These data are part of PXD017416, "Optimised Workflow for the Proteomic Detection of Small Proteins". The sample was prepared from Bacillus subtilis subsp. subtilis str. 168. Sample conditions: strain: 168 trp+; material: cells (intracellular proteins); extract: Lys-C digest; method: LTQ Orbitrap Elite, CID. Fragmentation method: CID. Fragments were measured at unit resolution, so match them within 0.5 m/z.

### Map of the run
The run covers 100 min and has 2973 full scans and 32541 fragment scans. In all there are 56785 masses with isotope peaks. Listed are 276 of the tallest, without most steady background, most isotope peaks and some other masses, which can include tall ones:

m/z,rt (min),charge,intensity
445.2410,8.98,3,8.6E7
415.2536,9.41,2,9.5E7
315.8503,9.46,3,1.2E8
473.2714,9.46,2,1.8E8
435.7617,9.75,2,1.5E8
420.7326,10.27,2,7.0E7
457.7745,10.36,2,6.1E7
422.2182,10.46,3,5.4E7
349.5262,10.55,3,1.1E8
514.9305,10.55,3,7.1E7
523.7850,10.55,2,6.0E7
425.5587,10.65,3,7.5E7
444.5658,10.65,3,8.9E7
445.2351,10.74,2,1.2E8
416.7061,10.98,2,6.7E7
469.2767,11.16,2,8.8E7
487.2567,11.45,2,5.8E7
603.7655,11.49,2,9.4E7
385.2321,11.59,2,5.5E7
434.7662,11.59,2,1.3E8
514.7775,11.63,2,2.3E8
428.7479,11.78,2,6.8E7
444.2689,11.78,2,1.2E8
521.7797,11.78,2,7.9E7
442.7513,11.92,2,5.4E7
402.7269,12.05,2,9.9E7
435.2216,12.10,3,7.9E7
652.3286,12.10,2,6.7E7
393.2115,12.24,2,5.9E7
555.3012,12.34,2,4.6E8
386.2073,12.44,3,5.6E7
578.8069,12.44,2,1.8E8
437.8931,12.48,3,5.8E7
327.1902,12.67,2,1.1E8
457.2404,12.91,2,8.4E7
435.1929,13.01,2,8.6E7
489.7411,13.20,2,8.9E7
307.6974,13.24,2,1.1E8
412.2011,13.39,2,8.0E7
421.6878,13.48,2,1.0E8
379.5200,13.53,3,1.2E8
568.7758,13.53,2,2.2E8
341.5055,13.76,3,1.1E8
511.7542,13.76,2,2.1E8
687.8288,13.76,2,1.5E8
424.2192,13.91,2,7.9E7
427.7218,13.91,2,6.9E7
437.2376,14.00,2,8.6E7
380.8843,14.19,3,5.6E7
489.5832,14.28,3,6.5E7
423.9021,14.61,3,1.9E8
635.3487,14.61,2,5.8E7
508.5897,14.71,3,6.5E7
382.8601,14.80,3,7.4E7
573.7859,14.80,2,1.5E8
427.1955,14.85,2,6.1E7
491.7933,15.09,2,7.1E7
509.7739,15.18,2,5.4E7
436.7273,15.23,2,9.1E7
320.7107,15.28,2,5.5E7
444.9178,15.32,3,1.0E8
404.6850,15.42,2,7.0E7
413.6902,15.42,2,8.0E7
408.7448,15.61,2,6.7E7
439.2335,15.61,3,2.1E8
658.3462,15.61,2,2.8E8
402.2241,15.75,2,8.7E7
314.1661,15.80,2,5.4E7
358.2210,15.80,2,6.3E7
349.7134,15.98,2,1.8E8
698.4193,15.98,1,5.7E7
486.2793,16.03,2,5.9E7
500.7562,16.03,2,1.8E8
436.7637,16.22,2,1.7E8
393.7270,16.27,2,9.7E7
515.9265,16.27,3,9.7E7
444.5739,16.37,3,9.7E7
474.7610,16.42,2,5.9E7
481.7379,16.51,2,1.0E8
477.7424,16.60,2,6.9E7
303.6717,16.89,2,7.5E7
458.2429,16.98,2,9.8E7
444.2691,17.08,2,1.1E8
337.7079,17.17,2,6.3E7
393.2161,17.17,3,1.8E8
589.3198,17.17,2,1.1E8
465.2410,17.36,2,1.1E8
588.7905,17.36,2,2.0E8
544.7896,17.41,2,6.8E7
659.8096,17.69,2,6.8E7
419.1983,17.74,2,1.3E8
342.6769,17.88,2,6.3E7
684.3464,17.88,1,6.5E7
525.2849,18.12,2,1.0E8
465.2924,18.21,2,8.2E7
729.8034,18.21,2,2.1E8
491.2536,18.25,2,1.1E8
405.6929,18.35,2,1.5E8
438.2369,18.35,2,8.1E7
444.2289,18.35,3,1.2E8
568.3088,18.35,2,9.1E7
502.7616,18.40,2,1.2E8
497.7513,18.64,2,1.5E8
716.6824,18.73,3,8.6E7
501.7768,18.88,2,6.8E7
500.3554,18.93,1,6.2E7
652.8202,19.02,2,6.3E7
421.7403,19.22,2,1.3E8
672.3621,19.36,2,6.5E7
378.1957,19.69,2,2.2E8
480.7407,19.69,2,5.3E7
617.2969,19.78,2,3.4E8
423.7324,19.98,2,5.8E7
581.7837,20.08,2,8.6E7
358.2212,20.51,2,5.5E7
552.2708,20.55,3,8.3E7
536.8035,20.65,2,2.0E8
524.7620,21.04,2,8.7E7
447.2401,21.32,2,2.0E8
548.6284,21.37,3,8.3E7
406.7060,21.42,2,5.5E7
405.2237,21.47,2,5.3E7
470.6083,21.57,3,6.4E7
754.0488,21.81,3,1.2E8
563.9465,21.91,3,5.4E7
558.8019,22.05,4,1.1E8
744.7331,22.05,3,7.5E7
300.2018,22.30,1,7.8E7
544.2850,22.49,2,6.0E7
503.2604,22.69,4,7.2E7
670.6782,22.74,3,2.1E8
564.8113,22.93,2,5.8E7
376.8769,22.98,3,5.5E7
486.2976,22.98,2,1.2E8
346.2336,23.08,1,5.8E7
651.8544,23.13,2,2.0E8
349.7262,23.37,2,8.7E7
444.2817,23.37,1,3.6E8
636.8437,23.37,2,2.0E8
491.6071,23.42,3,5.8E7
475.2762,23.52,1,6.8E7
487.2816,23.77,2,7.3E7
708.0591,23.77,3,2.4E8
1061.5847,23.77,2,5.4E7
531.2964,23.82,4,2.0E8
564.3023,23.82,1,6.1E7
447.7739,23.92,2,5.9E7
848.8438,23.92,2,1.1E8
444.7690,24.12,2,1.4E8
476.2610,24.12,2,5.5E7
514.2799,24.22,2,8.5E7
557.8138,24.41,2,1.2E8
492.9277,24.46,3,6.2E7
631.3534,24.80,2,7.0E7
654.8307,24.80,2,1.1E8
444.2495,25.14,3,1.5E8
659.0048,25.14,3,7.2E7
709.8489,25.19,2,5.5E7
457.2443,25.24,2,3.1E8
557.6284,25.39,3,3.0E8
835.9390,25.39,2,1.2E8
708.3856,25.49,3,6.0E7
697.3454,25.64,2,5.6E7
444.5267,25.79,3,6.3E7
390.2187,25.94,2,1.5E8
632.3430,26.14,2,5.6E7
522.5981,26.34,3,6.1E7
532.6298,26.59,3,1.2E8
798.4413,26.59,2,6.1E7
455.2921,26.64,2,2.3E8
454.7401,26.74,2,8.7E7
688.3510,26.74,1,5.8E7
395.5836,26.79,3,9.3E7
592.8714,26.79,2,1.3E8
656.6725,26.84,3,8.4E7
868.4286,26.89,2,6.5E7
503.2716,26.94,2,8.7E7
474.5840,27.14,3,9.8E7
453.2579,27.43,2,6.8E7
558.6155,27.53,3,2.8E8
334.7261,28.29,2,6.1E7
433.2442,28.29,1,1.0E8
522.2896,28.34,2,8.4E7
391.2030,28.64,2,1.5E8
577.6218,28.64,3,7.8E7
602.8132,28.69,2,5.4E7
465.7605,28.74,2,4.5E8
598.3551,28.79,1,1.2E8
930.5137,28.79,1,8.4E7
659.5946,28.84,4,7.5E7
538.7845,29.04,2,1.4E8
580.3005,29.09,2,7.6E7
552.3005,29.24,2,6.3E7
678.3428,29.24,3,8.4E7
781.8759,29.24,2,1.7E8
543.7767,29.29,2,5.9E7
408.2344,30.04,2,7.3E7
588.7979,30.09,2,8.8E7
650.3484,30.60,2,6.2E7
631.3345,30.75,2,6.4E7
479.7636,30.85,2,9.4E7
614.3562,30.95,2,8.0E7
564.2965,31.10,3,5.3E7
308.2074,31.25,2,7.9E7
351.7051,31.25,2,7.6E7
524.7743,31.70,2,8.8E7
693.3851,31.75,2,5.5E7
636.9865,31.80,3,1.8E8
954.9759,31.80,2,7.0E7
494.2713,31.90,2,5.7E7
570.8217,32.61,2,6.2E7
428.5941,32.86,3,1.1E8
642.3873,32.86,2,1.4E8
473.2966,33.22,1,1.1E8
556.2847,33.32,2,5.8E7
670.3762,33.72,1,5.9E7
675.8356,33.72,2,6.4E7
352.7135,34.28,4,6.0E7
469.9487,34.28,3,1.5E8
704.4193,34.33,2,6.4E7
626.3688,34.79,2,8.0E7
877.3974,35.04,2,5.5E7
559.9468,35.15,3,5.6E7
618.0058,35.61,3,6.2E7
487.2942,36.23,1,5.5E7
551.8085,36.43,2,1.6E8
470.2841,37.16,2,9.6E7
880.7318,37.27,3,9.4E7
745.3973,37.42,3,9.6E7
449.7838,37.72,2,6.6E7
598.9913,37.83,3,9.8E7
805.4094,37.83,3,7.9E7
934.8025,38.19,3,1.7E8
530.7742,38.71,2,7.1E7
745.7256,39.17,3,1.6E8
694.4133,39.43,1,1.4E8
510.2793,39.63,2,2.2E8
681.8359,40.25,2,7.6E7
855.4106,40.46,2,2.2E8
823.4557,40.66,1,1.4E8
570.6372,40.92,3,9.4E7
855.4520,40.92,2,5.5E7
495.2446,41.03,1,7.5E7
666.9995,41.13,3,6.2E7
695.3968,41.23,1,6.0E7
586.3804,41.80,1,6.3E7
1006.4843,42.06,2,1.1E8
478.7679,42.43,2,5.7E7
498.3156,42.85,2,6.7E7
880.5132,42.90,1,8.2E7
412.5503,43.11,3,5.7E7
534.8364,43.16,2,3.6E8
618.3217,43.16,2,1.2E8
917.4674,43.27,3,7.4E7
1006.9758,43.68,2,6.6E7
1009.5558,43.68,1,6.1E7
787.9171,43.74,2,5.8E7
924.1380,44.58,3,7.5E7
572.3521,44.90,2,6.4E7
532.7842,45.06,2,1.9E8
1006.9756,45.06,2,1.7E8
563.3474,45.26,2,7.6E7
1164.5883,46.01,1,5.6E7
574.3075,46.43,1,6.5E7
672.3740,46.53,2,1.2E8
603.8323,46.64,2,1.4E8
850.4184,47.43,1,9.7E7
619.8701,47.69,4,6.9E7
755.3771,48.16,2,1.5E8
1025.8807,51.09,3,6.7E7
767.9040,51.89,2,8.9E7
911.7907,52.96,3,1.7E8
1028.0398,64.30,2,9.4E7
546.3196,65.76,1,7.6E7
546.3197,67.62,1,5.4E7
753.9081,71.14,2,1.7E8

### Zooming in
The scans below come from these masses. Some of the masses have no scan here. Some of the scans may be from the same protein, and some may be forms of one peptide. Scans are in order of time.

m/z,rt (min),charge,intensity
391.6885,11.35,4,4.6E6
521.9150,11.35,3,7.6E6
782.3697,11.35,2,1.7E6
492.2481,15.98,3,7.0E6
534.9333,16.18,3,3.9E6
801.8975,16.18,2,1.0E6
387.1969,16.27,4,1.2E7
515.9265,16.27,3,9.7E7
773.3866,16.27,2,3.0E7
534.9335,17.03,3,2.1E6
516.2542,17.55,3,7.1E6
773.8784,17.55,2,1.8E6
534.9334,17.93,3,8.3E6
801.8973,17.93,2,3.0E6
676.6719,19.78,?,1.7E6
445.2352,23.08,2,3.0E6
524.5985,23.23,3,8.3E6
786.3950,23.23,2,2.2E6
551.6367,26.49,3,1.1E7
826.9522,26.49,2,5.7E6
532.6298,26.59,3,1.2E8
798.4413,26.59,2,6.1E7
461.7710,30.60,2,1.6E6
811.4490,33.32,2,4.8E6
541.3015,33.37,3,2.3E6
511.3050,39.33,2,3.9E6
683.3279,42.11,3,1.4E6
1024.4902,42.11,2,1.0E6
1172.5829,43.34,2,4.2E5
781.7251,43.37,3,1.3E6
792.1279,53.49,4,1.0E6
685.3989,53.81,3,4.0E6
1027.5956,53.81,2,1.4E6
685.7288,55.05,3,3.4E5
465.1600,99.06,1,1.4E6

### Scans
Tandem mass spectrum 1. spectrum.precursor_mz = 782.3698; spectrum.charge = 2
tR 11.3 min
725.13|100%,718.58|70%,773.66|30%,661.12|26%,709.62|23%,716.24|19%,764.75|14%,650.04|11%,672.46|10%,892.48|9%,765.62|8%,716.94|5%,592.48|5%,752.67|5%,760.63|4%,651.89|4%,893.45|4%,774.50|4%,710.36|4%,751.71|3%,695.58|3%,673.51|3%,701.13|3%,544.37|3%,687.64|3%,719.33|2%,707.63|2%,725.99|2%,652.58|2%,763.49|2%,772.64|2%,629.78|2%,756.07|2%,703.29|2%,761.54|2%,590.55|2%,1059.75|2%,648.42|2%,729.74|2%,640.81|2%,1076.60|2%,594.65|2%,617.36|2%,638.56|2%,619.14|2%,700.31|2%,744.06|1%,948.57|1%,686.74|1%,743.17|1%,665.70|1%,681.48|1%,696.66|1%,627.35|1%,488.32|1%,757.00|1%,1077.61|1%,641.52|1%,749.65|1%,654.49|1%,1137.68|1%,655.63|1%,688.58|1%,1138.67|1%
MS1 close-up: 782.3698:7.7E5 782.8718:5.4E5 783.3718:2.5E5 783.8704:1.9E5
Annotated peaks: y5 = 672.46, y11^2+ = 725.13, b6 = 763.49, b7 +E = 892.48, b11^2+ = 709.62, p-H2O^2+ = 773.66, y5 iso1 = 673.51, b7 iso1 = 893.45
Best candidate: DSREQFEMRTHK - 99%
From: Small ribosomal subunit protein uS10 (rpsJ, P21471)

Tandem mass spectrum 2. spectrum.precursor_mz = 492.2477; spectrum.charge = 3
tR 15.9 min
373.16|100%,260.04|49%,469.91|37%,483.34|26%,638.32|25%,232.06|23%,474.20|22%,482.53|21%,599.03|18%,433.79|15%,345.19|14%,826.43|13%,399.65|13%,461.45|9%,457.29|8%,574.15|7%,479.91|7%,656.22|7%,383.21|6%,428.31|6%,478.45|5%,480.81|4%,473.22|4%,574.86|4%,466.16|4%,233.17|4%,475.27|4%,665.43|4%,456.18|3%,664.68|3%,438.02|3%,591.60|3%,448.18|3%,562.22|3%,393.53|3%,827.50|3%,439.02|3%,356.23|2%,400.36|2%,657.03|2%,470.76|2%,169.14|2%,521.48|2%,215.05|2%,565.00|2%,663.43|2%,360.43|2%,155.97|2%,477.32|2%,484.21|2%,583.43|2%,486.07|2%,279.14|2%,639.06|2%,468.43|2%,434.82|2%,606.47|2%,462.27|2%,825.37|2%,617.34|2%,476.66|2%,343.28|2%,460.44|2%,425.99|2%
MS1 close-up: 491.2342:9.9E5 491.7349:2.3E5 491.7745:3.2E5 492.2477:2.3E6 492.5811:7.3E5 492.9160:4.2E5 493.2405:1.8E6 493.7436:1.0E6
Annotated peaks: y5 = 562.22, y10^2+ = 599.03, b7^2+ = 457.29, b9^2+ +QS = 565.00, b6^2+ or y10^3+ = 399.65
Best candidate: YDHRILDQSAEK - 85%
From: Small ribosomal subunit protein uS10 (rpsJ, P21471)

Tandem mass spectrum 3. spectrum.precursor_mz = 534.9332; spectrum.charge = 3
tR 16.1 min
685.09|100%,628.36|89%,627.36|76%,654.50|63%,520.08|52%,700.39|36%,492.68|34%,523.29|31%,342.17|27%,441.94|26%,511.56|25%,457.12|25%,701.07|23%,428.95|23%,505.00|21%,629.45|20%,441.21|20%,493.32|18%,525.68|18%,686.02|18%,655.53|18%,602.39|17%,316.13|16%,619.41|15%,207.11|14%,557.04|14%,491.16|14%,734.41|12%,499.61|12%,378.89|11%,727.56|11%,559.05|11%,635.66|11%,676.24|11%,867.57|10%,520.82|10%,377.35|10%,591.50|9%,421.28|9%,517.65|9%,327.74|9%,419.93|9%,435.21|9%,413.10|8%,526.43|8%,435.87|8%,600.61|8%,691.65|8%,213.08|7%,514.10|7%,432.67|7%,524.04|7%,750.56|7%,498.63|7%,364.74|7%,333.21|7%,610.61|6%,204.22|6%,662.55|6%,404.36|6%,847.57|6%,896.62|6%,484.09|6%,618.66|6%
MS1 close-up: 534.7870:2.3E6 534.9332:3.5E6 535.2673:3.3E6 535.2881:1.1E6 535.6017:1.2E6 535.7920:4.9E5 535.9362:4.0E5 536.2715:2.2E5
Annotated peaks: no assignments
Best candidate: none found

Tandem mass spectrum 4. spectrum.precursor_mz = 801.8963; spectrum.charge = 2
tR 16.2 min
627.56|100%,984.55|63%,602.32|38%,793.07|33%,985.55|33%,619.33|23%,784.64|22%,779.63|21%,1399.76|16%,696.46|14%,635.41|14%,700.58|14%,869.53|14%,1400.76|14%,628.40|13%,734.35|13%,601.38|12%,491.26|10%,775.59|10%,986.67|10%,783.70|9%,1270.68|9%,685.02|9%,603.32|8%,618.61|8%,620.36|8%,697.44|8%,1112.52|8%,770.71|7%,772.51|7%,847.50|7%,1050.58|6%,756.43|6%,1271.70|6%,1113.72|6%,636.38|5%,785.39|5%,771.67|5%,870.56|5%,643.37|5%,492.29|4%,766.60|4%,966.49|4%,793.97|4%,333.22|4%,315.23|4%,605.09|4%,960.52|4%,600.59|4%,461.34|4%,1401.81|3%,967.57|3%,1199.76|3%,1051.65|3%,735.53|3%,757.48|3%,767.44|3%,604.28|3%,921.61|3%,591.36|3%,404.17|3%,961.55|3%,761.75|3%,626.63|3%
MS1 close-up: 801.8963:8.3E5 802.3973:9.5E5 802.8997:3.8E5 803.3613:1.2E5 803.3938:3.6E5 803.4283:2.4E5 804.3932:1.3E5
Annotated peaks: no assignments
Best candidate: no confident match

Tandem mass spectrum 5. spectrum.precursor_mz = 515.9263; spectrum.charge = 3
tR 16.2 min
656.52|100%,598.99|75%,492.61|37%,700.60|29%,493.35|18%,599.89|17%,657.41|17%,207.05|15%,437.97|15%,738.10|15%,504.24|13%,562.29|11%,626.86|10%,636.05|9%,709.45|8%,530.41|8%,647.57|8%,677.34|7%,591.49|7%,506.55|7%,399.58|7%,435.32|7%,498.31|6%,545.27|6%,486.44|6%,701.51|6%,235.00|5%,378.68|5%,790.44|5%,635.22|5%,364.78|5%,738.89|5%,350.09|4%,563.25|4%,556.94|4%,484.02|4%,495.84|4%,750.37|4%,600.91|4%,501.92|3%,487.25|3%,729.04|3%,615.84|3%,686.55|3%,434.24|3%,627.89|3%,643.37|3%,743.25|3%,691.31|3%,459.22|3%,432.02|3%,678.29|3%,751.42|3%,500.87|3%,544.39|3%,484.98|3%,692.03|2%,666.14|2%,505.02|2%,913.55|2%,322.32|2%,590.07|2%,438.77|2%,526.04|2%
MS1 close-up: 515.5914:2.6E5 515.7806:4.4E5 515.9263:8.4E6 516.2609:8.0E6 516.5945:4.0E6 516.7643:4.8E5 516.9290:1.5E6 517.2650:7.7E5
Annotated peaks: y4 = 434.24, y5 +Q = 562.29, y6 +D = 677.34, y7 +L = 790.44, y9^2+ +RI = 530.41, y10^2+ +H = 598.99, y11^2+ +D = 656.52, y11^3+ = 437.97, y12^2+ +Y = 738.10, b3 +AYD = 350.09, b5 +HR = 643.37, b11^2+ = 636.05, b12^2+ +E = 700.60, y11-H2O^2+ = 647.57, b11-H2O^2+ = 626.86, a2 = 207.05, b8^2+ or y12^3+ = 492.61, y5 iso1 = 563.25, y6 iso1 = 678.29
Best candidate: AYDHRILDQSAEK - 99%
From: Small ribosomal subunit protein uS10 (rpsJ, P21471)

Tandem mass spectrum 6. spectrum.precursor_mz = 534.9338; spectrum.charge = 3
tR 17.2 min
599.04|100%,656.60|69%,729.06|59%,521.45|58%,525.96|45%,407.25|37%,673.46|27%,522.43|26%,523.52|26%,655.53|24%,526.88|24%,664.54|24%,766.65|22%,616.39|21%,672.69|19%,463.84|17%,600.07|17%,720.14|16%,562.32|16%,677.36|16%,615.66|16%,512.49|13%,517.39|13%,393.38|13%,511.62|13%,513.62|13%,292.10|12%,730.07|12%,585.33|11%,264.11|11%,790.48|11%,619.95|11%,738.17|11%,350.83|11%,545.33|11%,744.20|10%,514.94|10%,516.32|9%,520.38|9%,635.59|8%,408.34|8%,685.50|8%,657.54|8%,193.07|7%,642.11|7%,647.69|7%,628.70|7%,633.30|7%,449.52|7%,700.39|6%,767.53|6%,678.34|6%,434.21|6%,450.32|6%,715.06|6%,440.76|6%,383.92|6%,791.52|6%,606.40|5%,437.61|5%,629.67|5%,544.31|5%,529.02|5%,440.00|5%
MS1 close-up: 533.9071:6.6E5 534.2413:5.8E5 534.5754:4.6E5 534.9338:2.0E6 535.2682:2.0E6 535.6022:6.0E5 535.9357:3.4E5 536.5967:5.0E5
Against scan 5, this peptide measures about 57.02 Da heavier. The peaks in common include that scan's y4, y5, y6, y7, y10^2+, y11^2+ and y12^2+. Shifted by that mass, divided by the ion's charge: scan 5's b5 to 700.39, b11^2+ to 664.54, b12^2+ to 729.06.
Annotated peaks: y4 = 434.21, y5 +Q = 562.32, y6 +D = 677.36, y7 +L = 790.48, y10^2+ +HRI = 599.04, y11^2+ +D = 656.60, y12^2+ +Y = 738.17, b2 +[Carbamidomethyl]-AY = 292.10, b5 +DHR = 700.39, b5^2+ = 350.83, b7^2+ +IL = 463.84, b8^2+ +D = 521.45, b9^2+ +Q = 585.33, b11^2+ +SA = 664.54, b12^2+ +E = 729.06, y5-NH3 = 545.33, b8-H2O^2+ = 512.49, b10-H2O^2+ = 619.95, b11-H2O^2+ = 655.53, a2 = 264.11, b3 or b6^2+ = 407.25, y6 iso1 = 678.34, y7 iso1 = 791.52
Best candidate: [Carbamidomethyl]-AYDHRILDQSAEK - 70%
From: Small ribosomal subunit protein uS10 (rpsJ, P21471), if the peptide is right

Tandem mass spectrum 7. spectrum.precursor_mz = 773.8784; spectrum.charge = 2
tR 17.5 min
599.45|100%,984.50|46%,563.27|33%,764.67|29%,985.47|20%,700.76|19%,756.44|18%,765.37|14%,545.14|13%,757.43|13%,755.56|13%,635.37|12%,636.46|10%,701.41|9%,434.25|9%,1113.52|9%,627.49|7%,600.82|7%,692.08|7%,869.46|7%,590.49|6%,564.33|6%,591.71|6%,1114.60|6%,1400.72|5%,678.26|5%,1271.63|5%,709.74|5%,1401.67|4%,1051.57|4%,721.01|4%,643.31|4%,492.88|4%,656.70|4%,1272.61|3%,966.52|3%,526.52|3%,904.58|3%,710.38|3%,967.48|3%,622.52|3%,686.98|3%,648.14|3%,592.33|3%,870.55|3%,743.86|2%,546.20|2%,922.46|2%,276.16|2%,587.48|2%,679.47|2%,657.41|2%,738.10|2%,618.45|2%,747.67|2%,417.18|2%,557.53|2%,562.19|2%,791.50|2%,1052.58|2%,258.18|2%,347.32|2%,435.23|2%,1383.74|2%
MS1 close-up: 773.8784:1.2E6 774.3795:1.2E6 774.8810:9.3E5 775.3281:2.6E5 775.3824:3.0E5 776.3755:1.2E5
Compared with scan 5, the neutral mass is about 0.99 Da heavier. The peaks in common include that scan's b5, b12^2+, y4 and y10^2+.
Annotated peaks: y2 +EK = 276.16, y4 +SA = 434.25, y5 +Q[Deamidated] = 563.27, y6 +D = 678.26, y8 +IL = 904.58, y10^2+ +HR = 599.45, b5 = 643.31, b6 +I = 756.44, b7 +L = 869.46, b8 +D = 984.50, b9 +Q[Deamidated] = 1113.52, b11 +SA = 1271.63, b12 +E = 1400.72, b12^2+ = 700.76, y2-H2O = 258.18, y4-NH3 = 417.18, b8-H2O = 966.52, p-H2O^2+ = 764.67, y4 iso1 = 435.23, y5 iso1 = 564.33, b7 iso1 = 870.55, b8 iso1 = 985.47, b9 iso1 = 1114.60, b11 iso1 = 1272.61, b12 iso1 = 1401.67
Best candidate: AYDHRILDQ[Deamidated]SAEK - 99%
From: Small ribosomal subunit protein uS10 (rpsJ, P21471)

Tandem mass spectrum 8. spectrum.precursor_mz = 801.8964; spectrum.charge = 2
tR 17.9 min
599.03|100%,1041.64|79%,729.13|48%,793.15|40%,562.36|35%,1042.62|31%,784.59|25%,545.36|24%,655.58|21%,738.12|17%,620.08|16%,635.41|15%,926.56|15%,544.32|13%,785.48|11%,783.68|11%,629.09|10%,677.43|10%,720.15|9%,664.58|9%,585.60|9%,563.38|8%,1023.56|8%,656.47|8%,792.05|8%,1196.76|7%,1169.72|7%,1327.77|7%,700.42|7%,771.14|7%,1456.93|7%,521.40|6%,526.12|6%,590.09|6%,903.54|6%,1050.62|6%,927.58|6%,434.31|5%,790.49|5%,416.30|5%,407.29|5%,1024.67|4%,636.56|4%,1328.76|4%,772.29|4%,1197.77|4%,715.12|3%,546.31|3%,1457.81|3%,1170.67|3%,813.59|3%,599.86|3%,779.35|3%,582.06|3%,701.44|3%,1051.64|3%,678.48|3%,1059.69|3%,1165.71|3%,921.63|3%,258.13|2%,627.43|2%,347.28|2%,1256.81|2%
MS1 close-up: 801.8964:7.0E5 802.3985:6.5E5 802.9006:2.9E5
Against scan 5, the neutral mass is about 57.02 Da heavier. Shared peaks include that scan's y4, y5, y6, y7, y10^2+ and y12^2+. Moved by the same mass, divided by the ion's charge: that scan's b3 to 407.29, b5 to 700.42, b11^2+ to 664.58.
Annotated peaks: y3 +AEK = 347.28, y4 +S = 434.31, y5 +Q = 562.36, y6 +D = 677.43, y7 +L = 790.49, y8 +I = 903.54, y9 +R = 1059.69, y10 +H = 1196.76, y10^2+ = 599.03, y12^2+ +YD = 738.12, b3 +[Carbamidomethyl]-AYD = 407.29, b4 +H = 544.32, b5 +R = 700.42, b6 +I = 813.59, b7 +L = 926.56, b8 +D = 1041.64, b9 +Q = 1169.72, b9^2+ = 585.60, b10 +S = 1256.81, b10^2+ = 629.09, b11 +A = 1327.77, b11^2+ = 664.58, y4-H2O = 416.30, y5-NH3 = 545.36, b8-H2O = 1023.56, b10-H2O^2+ = 620.08, b11-H2O^2+ = 655.58, b12-H2O^2+ = 720.15, b12^2+ or y12-H2O^2+ = 729.13, p-H2O^2+ = 793.15, y5-NH3 iso1 = 546.31, y5 iso1 = 563.38, y6 iso1 = 678.48, b5 iso1 = 701.44, b7 iso1 = 927.58, b8 iso1 = 1042.62, b9 iso1 = 1170.67, y10 iso1 = 1197.77, b11 iso1 = 1328.76
Best candidate: [Carbamidomethyl]-AYDHRILDQSAEK - 90%
From: Small ribosomal subunit protein uS10 (rpsJ, P21471)

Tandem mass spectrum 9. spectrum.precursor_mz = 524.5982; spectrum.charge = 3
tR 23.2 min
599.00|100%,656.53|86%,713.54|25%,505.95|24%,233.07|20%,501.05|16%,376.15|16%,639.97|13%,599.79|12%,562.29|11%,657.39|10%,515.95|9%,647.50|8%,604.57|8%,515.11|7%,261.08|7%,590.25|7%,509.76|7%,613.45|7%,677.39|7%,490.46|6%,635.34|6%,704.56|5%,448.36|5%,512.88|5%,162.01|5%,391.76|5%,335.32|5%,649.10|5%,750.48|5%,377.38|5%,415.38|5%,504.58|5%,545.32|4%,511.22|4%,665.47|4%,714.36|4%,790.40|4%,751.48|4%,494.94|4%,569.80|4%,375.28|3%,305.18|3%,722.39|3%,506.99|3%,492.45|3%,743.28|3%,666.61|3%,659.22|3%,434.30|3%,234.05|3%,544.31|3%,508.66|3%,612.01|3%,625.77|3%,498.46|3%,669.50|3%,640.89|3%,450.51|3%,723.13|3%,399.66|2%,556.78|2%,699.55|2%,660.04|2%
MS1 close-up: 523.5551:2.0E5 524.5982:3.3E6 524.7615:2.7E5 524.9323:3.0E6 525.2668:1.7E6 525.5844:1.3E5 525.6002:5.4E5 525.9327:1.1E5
Compared with scan 5, the neutral mass is about 26.02 Da heavier. The peaks in common include that scan's y4, y5, y6, y7, y10^2+ and y11^2+. Moved by the same mass, divided by the ion's charge: scan 5's b3 to 376.15, b12^2+ to 713.54.
Annotated peaks: y4 = 434.30, y5 +Q = 562.29, y6 +D = 677.39, y7 +L = 790.40, y10^2+ +HRI = 599.00, y11^2+ +D = 656.53, b2 +[Delta:H(2)C(2)]-AY = 261.08, b3 +D = 376.15, b8^2+ = 505.95, b9^2+ +Q = 569.80, b12^2+ +SAE = 713.54, y5-H2O = 544.31, y11-H2O^2+ = 647.50, b10-H2O^2+ = 604.57, b11-H2O^2+ = 639.97, a2 = 233.07
Best candidate: [Delta:H(2)C(2)]-AYDHRILDQSAEK - 85%
From: Small ribosomal subunit protein uS10 (rpsJ, P21471)

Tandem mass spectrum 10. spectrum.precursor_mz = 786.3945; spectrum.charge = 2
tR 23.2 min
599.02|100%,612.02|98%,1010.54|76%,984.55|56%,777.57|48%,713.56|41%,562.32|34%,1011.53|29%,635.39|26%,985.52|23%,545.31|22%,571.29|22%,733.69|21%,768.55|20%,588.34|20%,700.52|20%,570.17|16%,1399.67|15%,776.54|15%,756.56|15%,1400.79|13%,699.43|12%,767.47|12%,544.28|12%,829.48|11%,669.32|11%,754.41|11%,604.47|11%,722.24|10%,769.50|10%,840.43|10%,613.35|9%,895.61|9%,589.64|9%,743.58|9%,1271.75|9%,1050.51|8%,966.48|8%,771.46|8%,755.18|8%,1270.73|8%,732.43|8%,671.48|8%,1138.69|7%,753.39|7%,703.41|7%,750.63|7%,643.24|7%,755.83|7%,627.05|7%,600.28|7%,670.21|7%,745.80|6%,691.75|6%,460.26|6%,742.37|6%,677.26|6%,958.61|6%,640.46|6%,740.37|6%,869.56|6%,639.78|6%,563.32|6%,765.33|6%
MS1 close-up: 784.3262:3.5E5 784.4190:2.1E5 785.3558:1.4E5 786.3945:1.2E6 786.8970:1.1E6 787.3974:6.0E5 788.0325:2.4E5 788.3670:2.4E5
Annotated peaks: no assignments
Best candidate: unidentified

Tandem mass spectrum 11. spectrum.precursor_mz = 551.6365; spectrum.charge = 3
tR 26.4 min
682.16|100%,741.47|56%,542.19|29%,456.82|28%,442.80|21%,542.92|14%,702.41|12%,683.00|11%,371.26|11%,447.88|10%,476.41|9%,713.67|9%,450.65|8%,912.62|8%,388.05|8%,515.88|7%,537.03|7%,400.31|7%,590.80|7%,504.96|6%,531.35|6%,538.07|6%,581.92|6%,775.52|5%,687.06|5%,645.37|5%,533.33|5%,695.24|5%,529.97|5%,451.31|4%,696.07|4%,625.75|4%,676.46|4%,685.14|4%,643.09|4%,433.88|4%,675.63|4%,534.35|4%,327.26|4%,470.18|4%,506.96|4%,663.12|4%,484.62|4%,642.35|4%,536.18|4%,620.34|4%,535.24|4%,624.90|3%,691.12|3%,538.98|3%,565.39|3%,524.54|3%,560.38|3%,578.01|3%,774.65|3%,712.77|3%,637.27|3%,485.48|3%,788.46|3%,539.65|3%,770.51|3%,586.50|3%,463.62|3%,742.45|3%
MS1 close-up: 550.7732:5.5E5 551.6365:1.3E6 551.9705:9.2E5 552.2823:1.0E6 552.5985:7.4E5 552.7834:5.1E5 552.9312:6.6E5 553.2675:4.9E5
Annotated peaks: y4 = 531.35, y6 +PL = 741.47, y6^2+ = 371.26, y8^2+ +PI = 476.41, b7 = 645.37, b8 +G = 702.41, b10 +PI = 912.62, b10^2+ = 456.82, b10-H2O^2+ = 447.88, y6 iso1 = 742.45
Best candidate: RSGASVSGPIPLPTE[Carbamidomethyl]K - 70%
From: Small ribosomal subunit protein uS10 (rpsJ, P21471), if the peptide is right

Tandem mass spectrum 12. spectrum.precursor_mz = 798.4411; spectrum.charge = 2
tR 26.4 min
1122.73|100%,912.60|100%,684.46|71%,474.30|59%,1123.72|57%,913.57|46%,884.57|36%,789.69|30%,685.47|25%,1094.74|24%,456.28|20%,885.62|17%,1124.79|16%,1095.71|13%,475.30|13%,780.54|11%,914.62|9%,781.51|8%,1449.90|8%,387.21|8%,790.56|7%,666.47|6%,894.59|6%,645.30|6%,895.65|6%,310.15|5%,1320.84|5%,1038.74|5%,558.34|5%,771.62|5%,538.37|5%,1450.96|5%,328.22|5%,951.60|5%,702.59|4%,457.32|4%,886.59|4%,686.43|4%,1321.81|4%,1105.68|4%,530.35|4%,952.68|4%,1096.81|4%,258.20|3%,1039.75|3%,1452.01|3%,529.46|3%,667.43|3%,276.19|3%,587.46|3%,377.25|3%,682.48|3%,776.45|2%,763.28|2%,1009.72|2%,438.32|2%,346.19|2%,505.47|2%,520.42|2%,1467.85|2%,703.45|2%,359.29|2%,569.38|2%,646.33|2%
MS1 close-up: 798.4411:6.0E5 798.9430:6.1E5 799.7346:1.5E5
Annotated peaks: y2 +EK = 276.19, y3 +T = 377.25, y4 +P = 474.30, y5 +L = 587.46, y6 +P = 684.46, y9 +GPI = 951.60, y10 +S = 1038.74, b6 = 558.34, b7 +S = 645.30, b10 +GPI = 912.60, b11 +P = 1009.72, b12 +L = 1122.73, b14 +PT = 1320.84, b15 +E = 1449.90, y2-H2O = 258.20, y3-H2O = 359.29, y4-H2O = 456.28, y6-H2O = 666.47, y7-NH3 = 780.54, b12-NH3 = 1105.68, a6 = 530.35, a10 = 884.57, a12 = 1094.74, p-H2O^2+ = 789.69, y4 iso1 = 475.30, b7 iso1 = 646.33, y6 iso1 = 685.47, b10 iso1 = 913.57, y9 iso1 = 952.68, y10 iso1 = 1039.75, b12 iso1 = 1123.72, b14 iso1 = 1321.81, b15 iso1 = 1450.96
Best candidate: RSGASVSGPIPLPTEK - 99%
From: Small ribosomal subunit protein uS10 (rpsJ, P21471)

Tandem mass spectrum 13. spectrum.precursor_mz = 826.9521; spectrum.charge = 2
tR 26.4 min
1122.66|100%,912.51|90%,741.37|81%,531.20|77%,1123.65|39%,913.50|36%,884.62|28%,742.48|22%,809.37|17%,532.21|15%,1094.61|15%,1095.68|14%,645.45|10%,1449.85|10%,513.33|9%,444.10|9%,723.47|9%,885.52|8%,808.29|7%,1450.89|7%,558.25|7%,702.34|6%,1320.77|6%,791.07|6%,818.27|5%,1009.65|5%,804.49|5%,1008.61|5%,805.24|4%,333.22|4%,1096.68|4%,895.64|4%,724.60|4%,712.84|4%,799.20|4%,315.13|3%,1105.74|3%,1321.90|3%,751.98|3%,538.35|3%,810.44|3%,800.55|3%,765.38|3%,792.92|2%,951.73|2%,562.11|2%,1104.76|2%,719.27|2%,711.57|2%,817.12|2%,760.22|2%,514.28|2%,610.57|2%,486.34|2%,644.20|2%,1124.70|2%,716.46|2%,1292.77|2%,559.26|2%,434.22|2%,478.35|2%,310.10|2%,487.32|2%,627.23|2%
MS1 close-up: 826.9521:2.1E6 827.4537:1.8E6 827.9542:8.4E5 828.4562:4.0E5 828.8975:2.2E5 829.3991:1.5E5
Compared with scan 12, the neutral mass is about 57.02 Da heavier. Shared peaks include that scan's b6, b7, b10, b11, b12 and b14. Moved by the same mass: scan 12's y2 to 333.22, y3 to 434.22, y4 to 531.20, y6 to 741.37, y9 to 1008.61.
Annotated peaks: y2 +E[Carbamidomethyl]K = 333.22, y3 +T = 434.22, y4 +P = 531.20, y6 +PL = 741.37, y8 +PI = 951.73, y9 +G = 1008.61, b6 = 558.25, b7 +S = 645.45, b8 +G = 702.34, b10 +PI = 912.51, b11 +P = 1009.65, b12 +L = 1122.66, b14 +PT = 1320.77, y2-H2O = 315.13, y4-H2O = 513.33, y6-H2O = 723.47, b10-NH3 = 895.64, b12-H2O = 1104.76, b12-NH3 = 1105.74, a10 = 884.62, a12 = 1094.61, y4 iso1 = 532.21, b6 iso1 = 559.26, y6-H2O iso1 = 724.60, y6 iso1 = 742.48, b10 iso1 = 913.50, b12 iso1 = 1123.65, b14 iso1 = 1321.90
Best candidate: RSGASVSGPIPLPTE[Carbamidomethyl]K - 65%; RSGASVSGPIPLPTEK[Carbamidomethyl] - 10%
From: Small ribosomal subunit protein uS10 (rpsJ, P21471), if the peptide is right

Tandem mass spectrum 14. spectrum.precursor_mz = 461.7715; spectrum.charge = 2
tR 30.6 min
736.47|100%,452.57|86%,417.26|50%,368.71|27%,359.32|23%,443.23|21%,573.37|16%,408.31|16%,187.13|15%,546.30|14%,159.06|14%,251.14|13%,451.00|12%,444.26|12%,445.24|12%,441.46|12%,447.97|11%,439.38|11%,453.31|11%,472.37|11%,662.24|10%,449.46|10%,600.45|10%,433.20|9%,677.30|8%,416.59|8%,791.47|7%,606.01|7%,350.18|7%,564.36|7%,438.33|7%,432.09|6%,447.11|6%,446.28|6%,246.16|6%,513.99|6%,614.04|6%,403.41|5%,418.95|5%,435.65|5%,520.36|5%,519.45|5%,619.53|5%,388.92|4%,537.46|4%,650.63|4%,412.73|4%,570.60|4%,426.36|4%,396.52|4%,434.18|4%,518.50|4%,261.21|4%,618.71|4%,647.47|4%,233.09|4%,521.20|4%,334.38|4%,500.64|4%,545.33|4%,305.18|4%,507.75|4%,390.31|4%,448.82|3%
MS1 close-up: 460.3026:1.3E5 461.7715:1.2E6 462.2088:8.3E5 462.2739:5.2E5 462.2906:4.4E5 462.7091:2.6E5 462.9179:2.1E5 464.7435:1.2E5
Annotated peaks: y2 +RA = 246.16, y3 +L = 359.32, y4 +I = 472.37, y5 +T = 573.37, y6 +Y = 736.47, y6^2+ = 368.71, b2 +SV = 187.13, b3 +Y = 350.18, b5 +TI = 564.36, b6 +L = 677.30, b7^2+ +R = 417.26, b4-H2O = 433.20, b5-H2O = 546.30, a2 = 159.06, p-H2O^2+ = 452.57
Best candidate: SVYTILRA - 99%
From: Small ribosomal subunit protein uS10 (rpsJ, P21471)

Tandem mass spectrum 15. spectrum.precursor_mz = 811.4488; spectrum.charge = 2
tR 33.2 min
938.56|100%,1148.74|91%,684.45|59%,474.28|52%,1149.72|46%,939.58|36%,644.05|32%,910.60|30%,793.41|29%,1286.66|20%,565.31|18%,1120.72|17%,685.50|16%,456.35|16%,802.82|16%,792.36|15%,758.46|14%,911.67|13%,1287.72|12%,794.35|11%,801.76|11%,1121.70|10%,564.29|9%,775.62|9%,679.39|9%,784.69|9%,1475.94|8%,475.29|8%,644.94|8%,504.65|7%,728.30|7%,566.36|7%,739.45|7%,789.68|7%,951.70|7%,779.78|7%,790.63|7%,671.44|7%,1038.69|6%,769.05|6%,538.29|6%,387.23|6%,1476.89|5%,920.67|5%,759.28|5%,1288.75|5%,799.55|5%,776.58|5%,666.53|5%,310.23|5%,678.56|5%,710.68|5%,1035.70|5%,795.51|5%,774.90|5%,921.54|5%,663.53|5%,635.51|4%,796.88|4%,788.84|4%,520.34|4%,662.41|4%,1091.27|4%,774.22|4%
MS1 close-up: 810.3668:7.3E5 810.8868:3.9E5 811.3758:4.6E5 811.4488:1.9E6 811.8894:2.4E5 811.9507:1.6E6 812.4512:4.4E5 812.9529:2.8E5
Annotated peaks: y4 = 474.28, y6 +PL = 684.45, y9 +GPI = 951.70, y10 +S = 1038.69, b7 = 671.44, b8 +G = 728.30, b10 +PI = 938.56, b11 +P = 1035.70, b12 +L = 1148.74, b15 +PTE = 1475.94, y4-H2O = 456.35, y6-H2O = 666.53, b3-NH3 = 310.23, b10-H2O = 920.67, y11-NH3 or a12 = 1120.72, p-H2O^2+ = 802.82, y4 iso1 = 475.29, y6 iso1 = 685.50, b10 iso1 = 939.58, b12 iso1 = 1149.72, b15 iso1 = 1476.89
Best candidate: [Delta:H(2)C(2)]-RSGASVSGPIPLPTEK - 30%
From: Small ribosomal subunit protein uS10 (rpsJ, P21471), if the peptide is right

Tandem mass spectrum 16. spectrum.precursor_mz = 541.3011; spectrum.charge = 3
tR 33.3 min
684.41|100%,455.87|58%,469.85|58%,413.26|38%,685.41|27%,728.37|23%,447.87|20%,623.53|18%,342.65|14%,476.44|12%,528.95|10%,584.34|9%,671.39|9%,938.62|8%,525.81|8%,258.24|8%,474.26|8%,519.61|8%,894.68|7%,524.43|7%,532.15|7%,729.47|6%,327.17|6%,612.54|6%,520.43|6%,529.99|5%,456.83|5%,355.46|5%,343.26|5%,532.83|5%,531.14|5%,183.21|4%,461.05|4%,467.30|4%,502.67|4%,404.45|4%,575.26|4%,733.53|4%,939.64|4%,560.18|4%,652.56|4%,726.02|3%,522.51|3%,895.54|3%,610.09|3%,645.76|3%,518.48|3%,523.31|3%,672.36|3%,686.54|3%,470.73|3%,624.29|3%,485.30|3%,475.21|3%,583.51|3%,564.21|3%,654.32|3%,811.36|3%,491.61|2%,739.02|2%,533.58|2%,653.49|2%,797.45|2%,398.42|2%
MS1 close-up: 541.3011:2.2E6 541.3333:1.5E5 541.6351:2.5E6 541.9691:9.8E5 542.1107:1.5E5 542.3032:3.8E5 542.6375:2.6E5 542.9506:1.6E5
Compared with scan 12, the neutral mass is about 26.01 Da heavier. Recurring here: that scan's y4 and y6. Moved by the same mass: that scan's b6 to 584.34, b7 to 671.39, b10 to 938.62.
Annotated peaks: y4 = 474.26, y6 +PL = 684.41, y6^2+ = 342.65, y7 +I = 797.45, y8 +P = 894.68, y8^2+ = 447.87, y9^2+ +G = 476.44, b1 +[Delta:H(2)C(2)]-R = 183.21, b3 +SG = 327.17, b5 +AS = 485.30, b6 +V = 584.34, b7 +S = 671.39, b8 +G = 728.37, b9^2+ +P = 413.26, b10 +I = 938.62, b10^2+ = 469.85, b11^2+ +P = 518.48, b13^2+ +LP = 623.53, y2-H2O = 258.24, b7-NH3 = 654.32, y4 iso1 = 475.21, b7 iso1 = 672.36, y6 iso1 = 685.41, b8 iso1 = 729.47, y8 iso1 = 895.54, b10 iso1 = 939.64
Best candidate: [Delta:H(2)C(2)]-RSGASVSGPIPLPTEK - 80%
From: Small ribosomal subunit protein uS10 (rpsJ, P21471), if the peptide is right

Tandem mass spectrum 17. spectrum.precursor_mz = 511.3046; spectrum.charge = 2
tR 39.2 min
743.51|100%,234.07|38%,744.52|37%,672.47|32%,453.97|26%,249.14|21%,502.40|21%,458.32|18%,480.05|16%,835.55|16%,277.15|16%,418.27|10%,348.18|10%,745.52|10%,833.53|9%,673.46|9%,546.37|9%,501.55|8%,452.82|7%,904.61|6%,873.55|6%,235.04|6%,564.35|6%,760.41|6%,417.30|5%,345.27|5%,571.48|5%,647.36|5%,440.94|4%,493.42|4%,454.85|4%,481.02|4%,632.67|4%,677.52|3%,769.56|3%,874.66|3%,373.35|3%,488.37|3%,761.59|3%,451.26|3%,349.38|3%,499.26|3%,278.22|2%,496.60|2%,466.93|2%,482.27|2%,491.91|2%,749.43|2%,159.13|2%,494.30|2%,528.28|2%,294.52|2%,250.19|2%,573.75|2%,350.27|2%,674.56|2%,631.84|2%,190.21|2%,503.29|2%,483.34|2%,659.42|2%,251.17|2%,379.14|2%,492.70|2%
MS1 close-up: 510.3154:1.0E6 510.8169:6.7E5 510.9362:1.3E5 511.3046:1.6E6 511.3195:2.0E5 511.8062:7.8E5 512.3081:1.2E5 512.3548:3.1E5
Relative to scan 14, this peptide measures about 99.07 Da heavier. Recurring here: that scan's b5 and b6. Shifted by that mass: that scan's y2 to 345.27 (y3 here), y3 to 458.32 (y4 here), y4 to 571.48 (y5 here), y5 to 672.47 (y6 here), y6 to 835.55 (y7 here).
Annotated peaks: y3 +RAV = 345.27, y4 +L = 458.32, y5 +I = 571.48, y6 +T = 672.47, y7 +Y = 835.55, y7^2+ = 418.27, b4 = 451.26, b5 +I = 564.35, b6 +L = 677.52, b7 +R = 833.53, b8 +A = 904.61, b5-H2O = 546.37, b6-H2O = 659.42, a2 = 159.13, p-H2O^2+ = 502.40, y6 iso1 = 673.46
Best candidate: SVYTILRAV - 99%
From: Small ribosomal subunit protein uS10 (rpsJ, P21471)

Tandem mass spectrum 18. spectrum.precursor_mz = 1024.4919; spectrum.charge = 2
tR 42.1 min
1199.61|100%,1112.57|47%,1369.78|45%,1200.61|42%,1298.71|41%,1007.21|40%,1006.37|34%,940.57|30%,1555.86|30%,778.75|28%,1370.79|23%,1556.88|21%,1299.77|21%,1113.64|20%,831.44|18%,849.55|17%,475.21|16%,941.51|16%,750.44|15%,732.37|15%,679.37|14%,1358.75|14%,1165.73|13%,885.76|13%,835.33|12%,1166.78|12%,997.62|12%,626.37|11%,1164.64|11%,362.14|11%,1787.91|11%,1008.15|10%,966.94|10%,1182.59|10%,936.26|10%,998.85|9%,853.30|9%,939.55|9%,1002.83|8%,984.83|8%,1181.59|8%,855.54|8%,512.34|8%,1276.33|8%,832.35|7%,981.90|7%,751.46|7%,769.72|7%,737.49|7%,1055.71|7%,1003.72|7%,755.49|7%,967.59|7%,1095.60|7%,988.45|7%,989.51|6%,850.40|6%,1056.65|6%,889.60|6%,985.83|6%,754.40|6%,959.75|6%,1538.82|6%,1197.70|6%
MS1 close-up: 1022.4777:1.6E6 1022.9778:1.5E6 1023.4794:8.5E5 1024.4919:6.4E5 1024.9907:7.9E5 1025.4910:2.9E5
Annotated peaks: y4 = 512.34, y5 +N = 626.37, y6 +Q = 754.40, y8 +SV = 940.57, y9 +D = 1055.71, y10 +G = 1112.57, y11 +S = 1199.61, y12 +V = 1298.71, y13 +A = 1369.78, y14 +W = 1555.86, y14^2+ = 778.75, y16^2+ +TI = 885.76, y17^2+ +Y = 966.94, b5 = 679.37, b6 +A = 750.44, b7 +V = 849.55, y6-NH3 = 737.49, y10-NH3 = 1095.60, y11-H2O = 1181.59, y11-NH3 = 1182.59, y14-NH3 = 1538.82, b3-H2O = 362.14, b4-H2O = 475.21, b6-H2O = 732.37, b7-H2O = 831.44, b6 iso1 = 751.46, b7-H2O iso1 = 832.35, b7 iso1 = 850.40, y8 iso1 = 941.51, y10 iso1 = 1113.64, y11 iso1 = 1200.61, y12 iso1 = 1299.77, y13 iso1 = 1370.79, y14 iso1 = 1556.88
Best candidate: DYTIWAVSGDSVQNHIDK - 99%
From: Lichenan-specific phosphotransferase enzyme IIB component (licB, P46318)

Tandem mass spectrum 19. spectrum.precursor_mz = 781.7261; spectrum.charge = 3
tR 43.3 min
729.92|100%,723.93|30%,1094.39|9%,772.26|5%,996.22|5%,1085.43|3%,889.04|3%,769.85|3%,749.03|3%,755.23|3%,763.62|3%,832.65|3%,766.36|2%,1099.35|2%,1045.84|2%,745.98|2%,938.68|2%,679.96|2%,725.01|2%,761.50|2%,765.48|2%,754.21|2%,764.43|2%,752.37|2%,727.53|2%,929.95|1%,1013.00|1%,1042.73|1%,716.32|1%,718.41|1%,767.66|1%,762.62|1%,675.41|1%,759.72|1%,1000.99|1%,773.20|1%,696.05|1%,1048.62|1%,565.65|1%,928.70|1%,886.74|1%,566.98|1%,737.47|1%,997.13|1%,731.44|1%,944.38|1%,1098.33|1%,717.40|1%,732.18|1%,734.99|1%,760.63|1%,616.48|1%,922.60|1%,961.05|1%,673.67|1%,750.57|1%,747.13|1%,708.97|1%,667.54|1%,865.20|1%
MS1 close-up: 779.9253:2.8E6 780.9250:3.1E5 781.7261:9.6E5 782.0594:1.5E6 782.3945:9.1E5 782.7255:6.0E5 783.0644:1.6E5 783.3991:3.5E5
Annotated peaks: y15^2+ = 832.65, y16^2+ +I = 889.04, y17^2+ +V = 938.68, y18^2+ +D = 996.22, y19^2+ +V = 1045.84, y20^2+ +P = 1094.39, y20^3+ = 729.92, b21^2+ = 1099.35, y20-H2O^3+ = 723.93
Best candidate: GVPVDVINTVHYGTC[Carbamidomethyl]N[Deamidated]GAEVLK - 95%
From: Lichenan-specific phosphotransferase enzyme IIB component (licB, P46318)

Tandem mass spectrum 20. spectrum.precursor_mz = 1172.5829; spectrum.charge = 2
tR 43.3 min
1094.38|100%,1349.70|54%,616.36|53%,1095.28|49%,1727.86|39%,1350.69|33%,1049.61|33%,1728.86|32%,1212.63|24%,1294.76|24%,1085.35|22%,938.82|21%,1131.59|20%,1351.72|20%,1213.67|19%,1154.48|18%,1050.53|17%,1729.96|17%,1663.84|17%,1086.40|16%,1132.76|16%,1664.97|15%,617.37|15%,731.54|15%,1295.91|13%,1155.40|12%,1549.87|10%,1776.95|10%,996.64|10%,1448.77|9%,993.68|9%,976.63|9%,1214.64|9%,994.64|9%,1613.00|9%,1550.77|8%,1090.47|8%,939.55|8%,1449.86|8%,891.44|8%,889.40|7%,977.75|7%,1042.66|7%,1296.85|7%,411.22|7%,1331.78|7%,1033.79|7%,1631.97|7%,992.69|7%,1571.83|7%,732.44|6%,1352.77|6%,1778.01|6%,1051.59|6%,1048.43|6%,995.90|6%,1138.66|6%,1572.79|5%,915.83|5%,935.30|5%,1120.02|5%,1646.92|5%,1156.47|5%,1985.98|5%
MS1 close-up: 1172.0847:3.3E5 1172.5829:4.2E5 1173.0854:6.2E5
Annotated peaks: y6 = 616.36, y7 +N[Deamidated] = 731.54, y8 +C[Carbamidomethyl] = 891.44, y9 +T = 992.69, y10 +G = 1049.61, y11 +Y = 1212.63, y12 +H = 1349.70, y13 +V = 1448.77, y14 +T = 1549.87, y15 +N = 1663.84, y16 +I = 1776.95, y17^2+ +V = 938.82, y18^2+ +D = 995.90, y20^2+ +PV = 1094.38, b10 = 994.64, b11 +H = 1131.59, b12 +Y = 1294.76, b15 +GTC[Carbamidomethyl] = 1613.00, b16 +N[Deamidated] = 1727.86, b20^2+ = 1042.66, y12-H2O = 1331.78, y15-NH3 = 1646.92, y20-H2O^2+ = 1085.35, b10-H2O = 976.63, y6 iso1 = 617.37, y7 iso1 = 732.44, y10 iso1 = 1050.53, b11 iso1 = 1132.76, y11 iso1 = 1213.67, b12 iso1 = 1295.91, y12 iso1 = 1350.69, y13 iso1 = 1449.86, y14 iso1 = 1550.77, y15 iso1 = 1664.97, b16 iso1 = 1728.86, y16 iso1 = 1778.01
Best candidate: GVPVDVINTVHYGTC[Carbamidomethyl]N[Deamidated]GAEVLK as its M+1 isotope - 85%
From: Lichenan-specific phosphotransferase enzyme IIB component (licB, P46318)

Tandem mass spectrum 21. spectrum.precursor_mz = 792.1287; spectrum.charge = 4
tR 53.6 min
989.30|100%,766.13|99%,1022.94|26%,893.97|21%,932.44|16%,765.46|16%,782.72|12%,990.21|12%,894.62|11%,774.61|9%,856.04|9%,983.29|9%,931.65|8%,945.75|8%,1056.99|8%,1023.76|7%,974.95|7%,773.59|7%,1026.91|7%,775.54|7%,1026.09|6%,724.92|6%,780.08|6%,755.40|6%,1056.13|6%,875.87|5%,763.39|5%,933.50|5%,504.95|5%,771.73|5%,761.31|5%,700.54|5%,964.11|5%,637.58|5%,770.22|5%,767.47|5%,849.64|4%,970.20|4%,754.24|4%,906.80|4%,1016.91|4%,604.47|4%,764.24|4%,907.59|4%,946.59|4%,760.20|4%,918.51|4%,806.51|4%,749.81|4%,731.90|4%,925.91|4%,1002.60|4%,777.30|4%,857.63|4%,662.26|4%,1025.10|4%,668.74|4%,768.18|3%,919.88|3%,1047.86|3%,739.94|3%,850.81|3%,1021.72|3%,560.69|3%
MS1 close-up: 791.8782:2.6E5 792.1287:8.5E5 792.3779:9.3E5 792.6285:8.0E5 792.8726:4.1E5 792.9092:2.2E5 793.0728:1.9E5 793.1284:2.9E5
Annotated peaks: no assignments
Best candidate: unknown

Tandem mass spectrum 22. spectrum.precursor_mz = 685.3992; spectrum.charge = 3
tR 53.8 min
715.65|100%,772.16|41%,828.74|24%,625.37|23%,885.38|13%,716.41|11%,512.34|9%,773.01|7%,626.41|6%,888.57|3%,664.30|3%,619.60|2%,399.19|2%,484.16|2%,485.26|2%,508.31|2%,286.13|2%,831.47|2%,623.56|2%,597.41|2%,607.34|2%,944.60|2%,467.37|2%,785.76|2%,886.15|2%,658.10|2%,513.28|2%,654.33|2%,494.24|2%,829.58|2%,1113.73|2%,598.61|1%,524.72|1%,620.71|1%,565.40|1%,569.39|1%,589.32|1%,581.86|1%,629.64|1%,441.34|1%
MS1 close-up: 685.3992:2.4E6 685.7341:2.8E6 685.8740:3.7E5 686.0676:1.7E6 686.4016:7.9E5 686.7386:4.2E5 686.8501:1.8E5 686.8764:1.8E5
Annotated peaks: y12^2+ = 715.65, y13^2+ +L = 772.16, y14^2+ +L = 828.74, y15^2+ +L = 885.38, b4 = 399.19, b5 +L = 512.34, b6 +L = 625.37, b7-H2O = 664.30, b5 iso1 = 513.28, b6 iso1 = 626.41
Best candidate: ADVLLLGPQVRYMLPQLK - 90%
From: Lichenan-specific phosphotransferase enzyme IIB component (licB, P46318)

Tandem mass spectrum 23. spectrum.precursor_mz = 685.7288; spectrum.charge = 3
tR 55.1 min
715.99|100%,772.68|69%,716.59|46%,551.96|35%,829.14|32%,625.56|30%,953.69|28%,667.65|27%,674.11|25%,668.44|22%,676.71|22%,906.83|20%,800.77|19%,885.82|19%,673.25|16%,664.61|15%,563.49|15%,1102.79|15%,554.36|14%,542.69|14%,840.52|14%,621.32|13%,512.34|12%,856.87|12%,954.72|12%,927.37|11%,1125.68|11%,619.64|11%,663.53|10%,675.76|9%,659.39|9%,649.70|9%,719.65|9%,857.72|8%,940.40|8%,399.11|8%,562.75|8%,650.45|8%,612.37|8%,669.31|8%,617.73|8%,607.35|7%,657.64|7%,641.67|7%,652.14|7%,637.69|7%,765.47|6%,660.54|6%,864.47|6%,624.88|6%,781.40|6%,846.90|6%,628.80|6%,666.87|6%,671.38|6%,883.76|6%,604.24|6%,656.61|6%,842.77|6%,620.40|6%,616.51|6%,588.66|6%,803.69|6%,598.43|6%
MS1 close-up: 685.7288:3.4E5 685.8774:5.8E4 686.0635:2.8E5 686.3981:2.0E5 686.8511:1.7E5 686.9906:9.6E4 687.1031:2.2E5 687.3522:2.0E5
Relative to scan 22, this peptide measures about 0.99 Da heavier. Recurring here: scan 22's b4, b5, b6, y12^2+, y14^2+ and y15^2+.
Annotated peaks: y5 = 598.43, y12^2+ = 715.99, y13^2+ +L = 772.68, y14^2+ +L = 829.14, y15^2+ +L = 885.82, b4 = 399.11, b5 +L = 512.34, b6 +L = 625.56, b6-H2O = 607.35
Best candidate: ADVLLLGPQ[Deamidated]VRYMLPQLK - 55%; ADVLLLGPQVRYMLPQ[Deamidated]LK - 10%
From: Lichenan-specific phosphotransferase enzyme IIB component (licB, P46318), if the peptide is right

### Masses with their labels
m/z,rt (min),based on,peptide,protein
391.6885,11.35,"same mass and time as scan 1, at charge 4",DSREQFEMRTHK,rpsJ
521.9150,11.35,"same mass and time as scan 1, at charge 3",DSREQFEMRTHK,rpsJ
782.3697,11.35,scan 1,DSREQFEMRTHK,rpsJ
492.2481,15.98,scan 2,YDHRILDQSAEK,rpsJ
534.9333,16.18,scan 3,not assigned,-
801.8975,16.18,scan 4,not assigned,-
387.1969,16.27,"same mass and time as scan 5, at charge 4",AYDHRILDQSAEK,rpsJ
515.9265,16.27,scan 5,AYDHRILDQSAEK,rpsJ
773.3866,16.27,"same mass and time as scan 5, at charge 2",AYDHRILDQSAEK,rpsJ
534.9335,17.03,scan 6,[Carbamidomethyl]-AYDHRILDQSAEK (uncertain),"rpsJ, if the peptide is right"
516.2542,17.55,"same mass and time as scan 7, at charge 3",AYDHRILDQ[Deamidated]SAEK,rpsJ
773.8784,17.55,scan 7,AYDHRILDQ[Deamidated]SAEK,rpsJ
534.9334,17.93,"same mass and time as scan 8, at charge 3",[Carbamidomethyl]-AYDHRILDQSAEK,rpsJ
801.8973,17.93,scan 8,[Carbamidomethyl]-AYDHRILDQSAEK,rpsJ
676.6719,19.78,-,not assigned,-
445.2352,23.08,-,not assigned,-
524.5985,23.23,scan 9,[Delta:H(2)C(2)]-AYDHRILDQSAEK,rpsJ
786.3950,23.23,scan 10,not assigned,-
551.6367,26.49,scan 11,RSGASVSGPIPLPTE[Carbamidomethyl]K (uncertain),"rpsJ, if the peptide is right"
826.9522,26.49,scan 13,RSGASVSGPIPLPTE[Carbamidomethyl]K (uncertain),"rpsJ, if the peptide is right"
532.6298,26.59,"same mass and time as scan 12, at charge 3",RSGASVSGPIPLPTEK,rpsJ
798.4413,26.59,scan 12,RSGASVSGPIPLPTEK,rpsJ
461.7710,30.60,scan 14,SVYTILRA,rpsJ
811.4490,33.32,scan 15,[Delta:H(2)C(2)]-RSGASVSGPIPLPTEK (only a guess),"rpsJ, if the peptide is right"
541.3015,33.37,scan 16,[Delta:H(2)C(2)]-RSGASVSGPIPLPTEK (uncertain),"rpsJ, if the peptide is right"
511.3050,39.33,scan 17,SVYTILRAV,rpsJ
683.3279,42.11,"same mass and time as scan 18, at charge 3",DYTIWAVSGDSVQNHIDK,licB
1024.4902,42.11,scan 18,DYTIWAVSGDSVQNHIDK,licB
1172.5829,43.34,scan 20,GVPVDVINTVHYGTC[Carbamidomethyl]N[Deamidated]GAEVLK as its M+1 isotope,licB
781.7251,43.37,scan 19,GVPVDVINTVHYGTC[Carbamidomethyl]N[Deamidated]GAEVLK,licB
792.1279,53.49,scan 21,not assigned,-
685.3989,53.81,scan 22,ADVLLLGPQVRYMLPQLK,licB
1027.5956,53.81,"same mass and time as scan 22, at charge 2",ADVLLLGPQVRYMLPQLK,licB
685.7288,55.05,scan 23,ADVLLLGPQ[Deamidated]VRYMLPQLK (uncertain),"licB, if the peptide is right"
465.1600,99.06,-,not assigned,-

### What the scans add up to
- Scans 1, 2, 5, 7, 8, 9, 12, 14 and 17: 6 peptides of Small ribosomal subunit protein uS10 (rpsJ, P21471). These scans cover residues 12-24, 31-55 and 60-71 of its 102 residues. Scans 6, 11, 13, 15 and 16 may belong here too.
- Scans 18, 19, 20 and 22: 3 peptides of Lichenan-specific phosphotransferase enzyme IIB component (licB, P46318). These scans cover residues 30-65 and 72-93 of its 102 residues. Scan 23 may belong here too.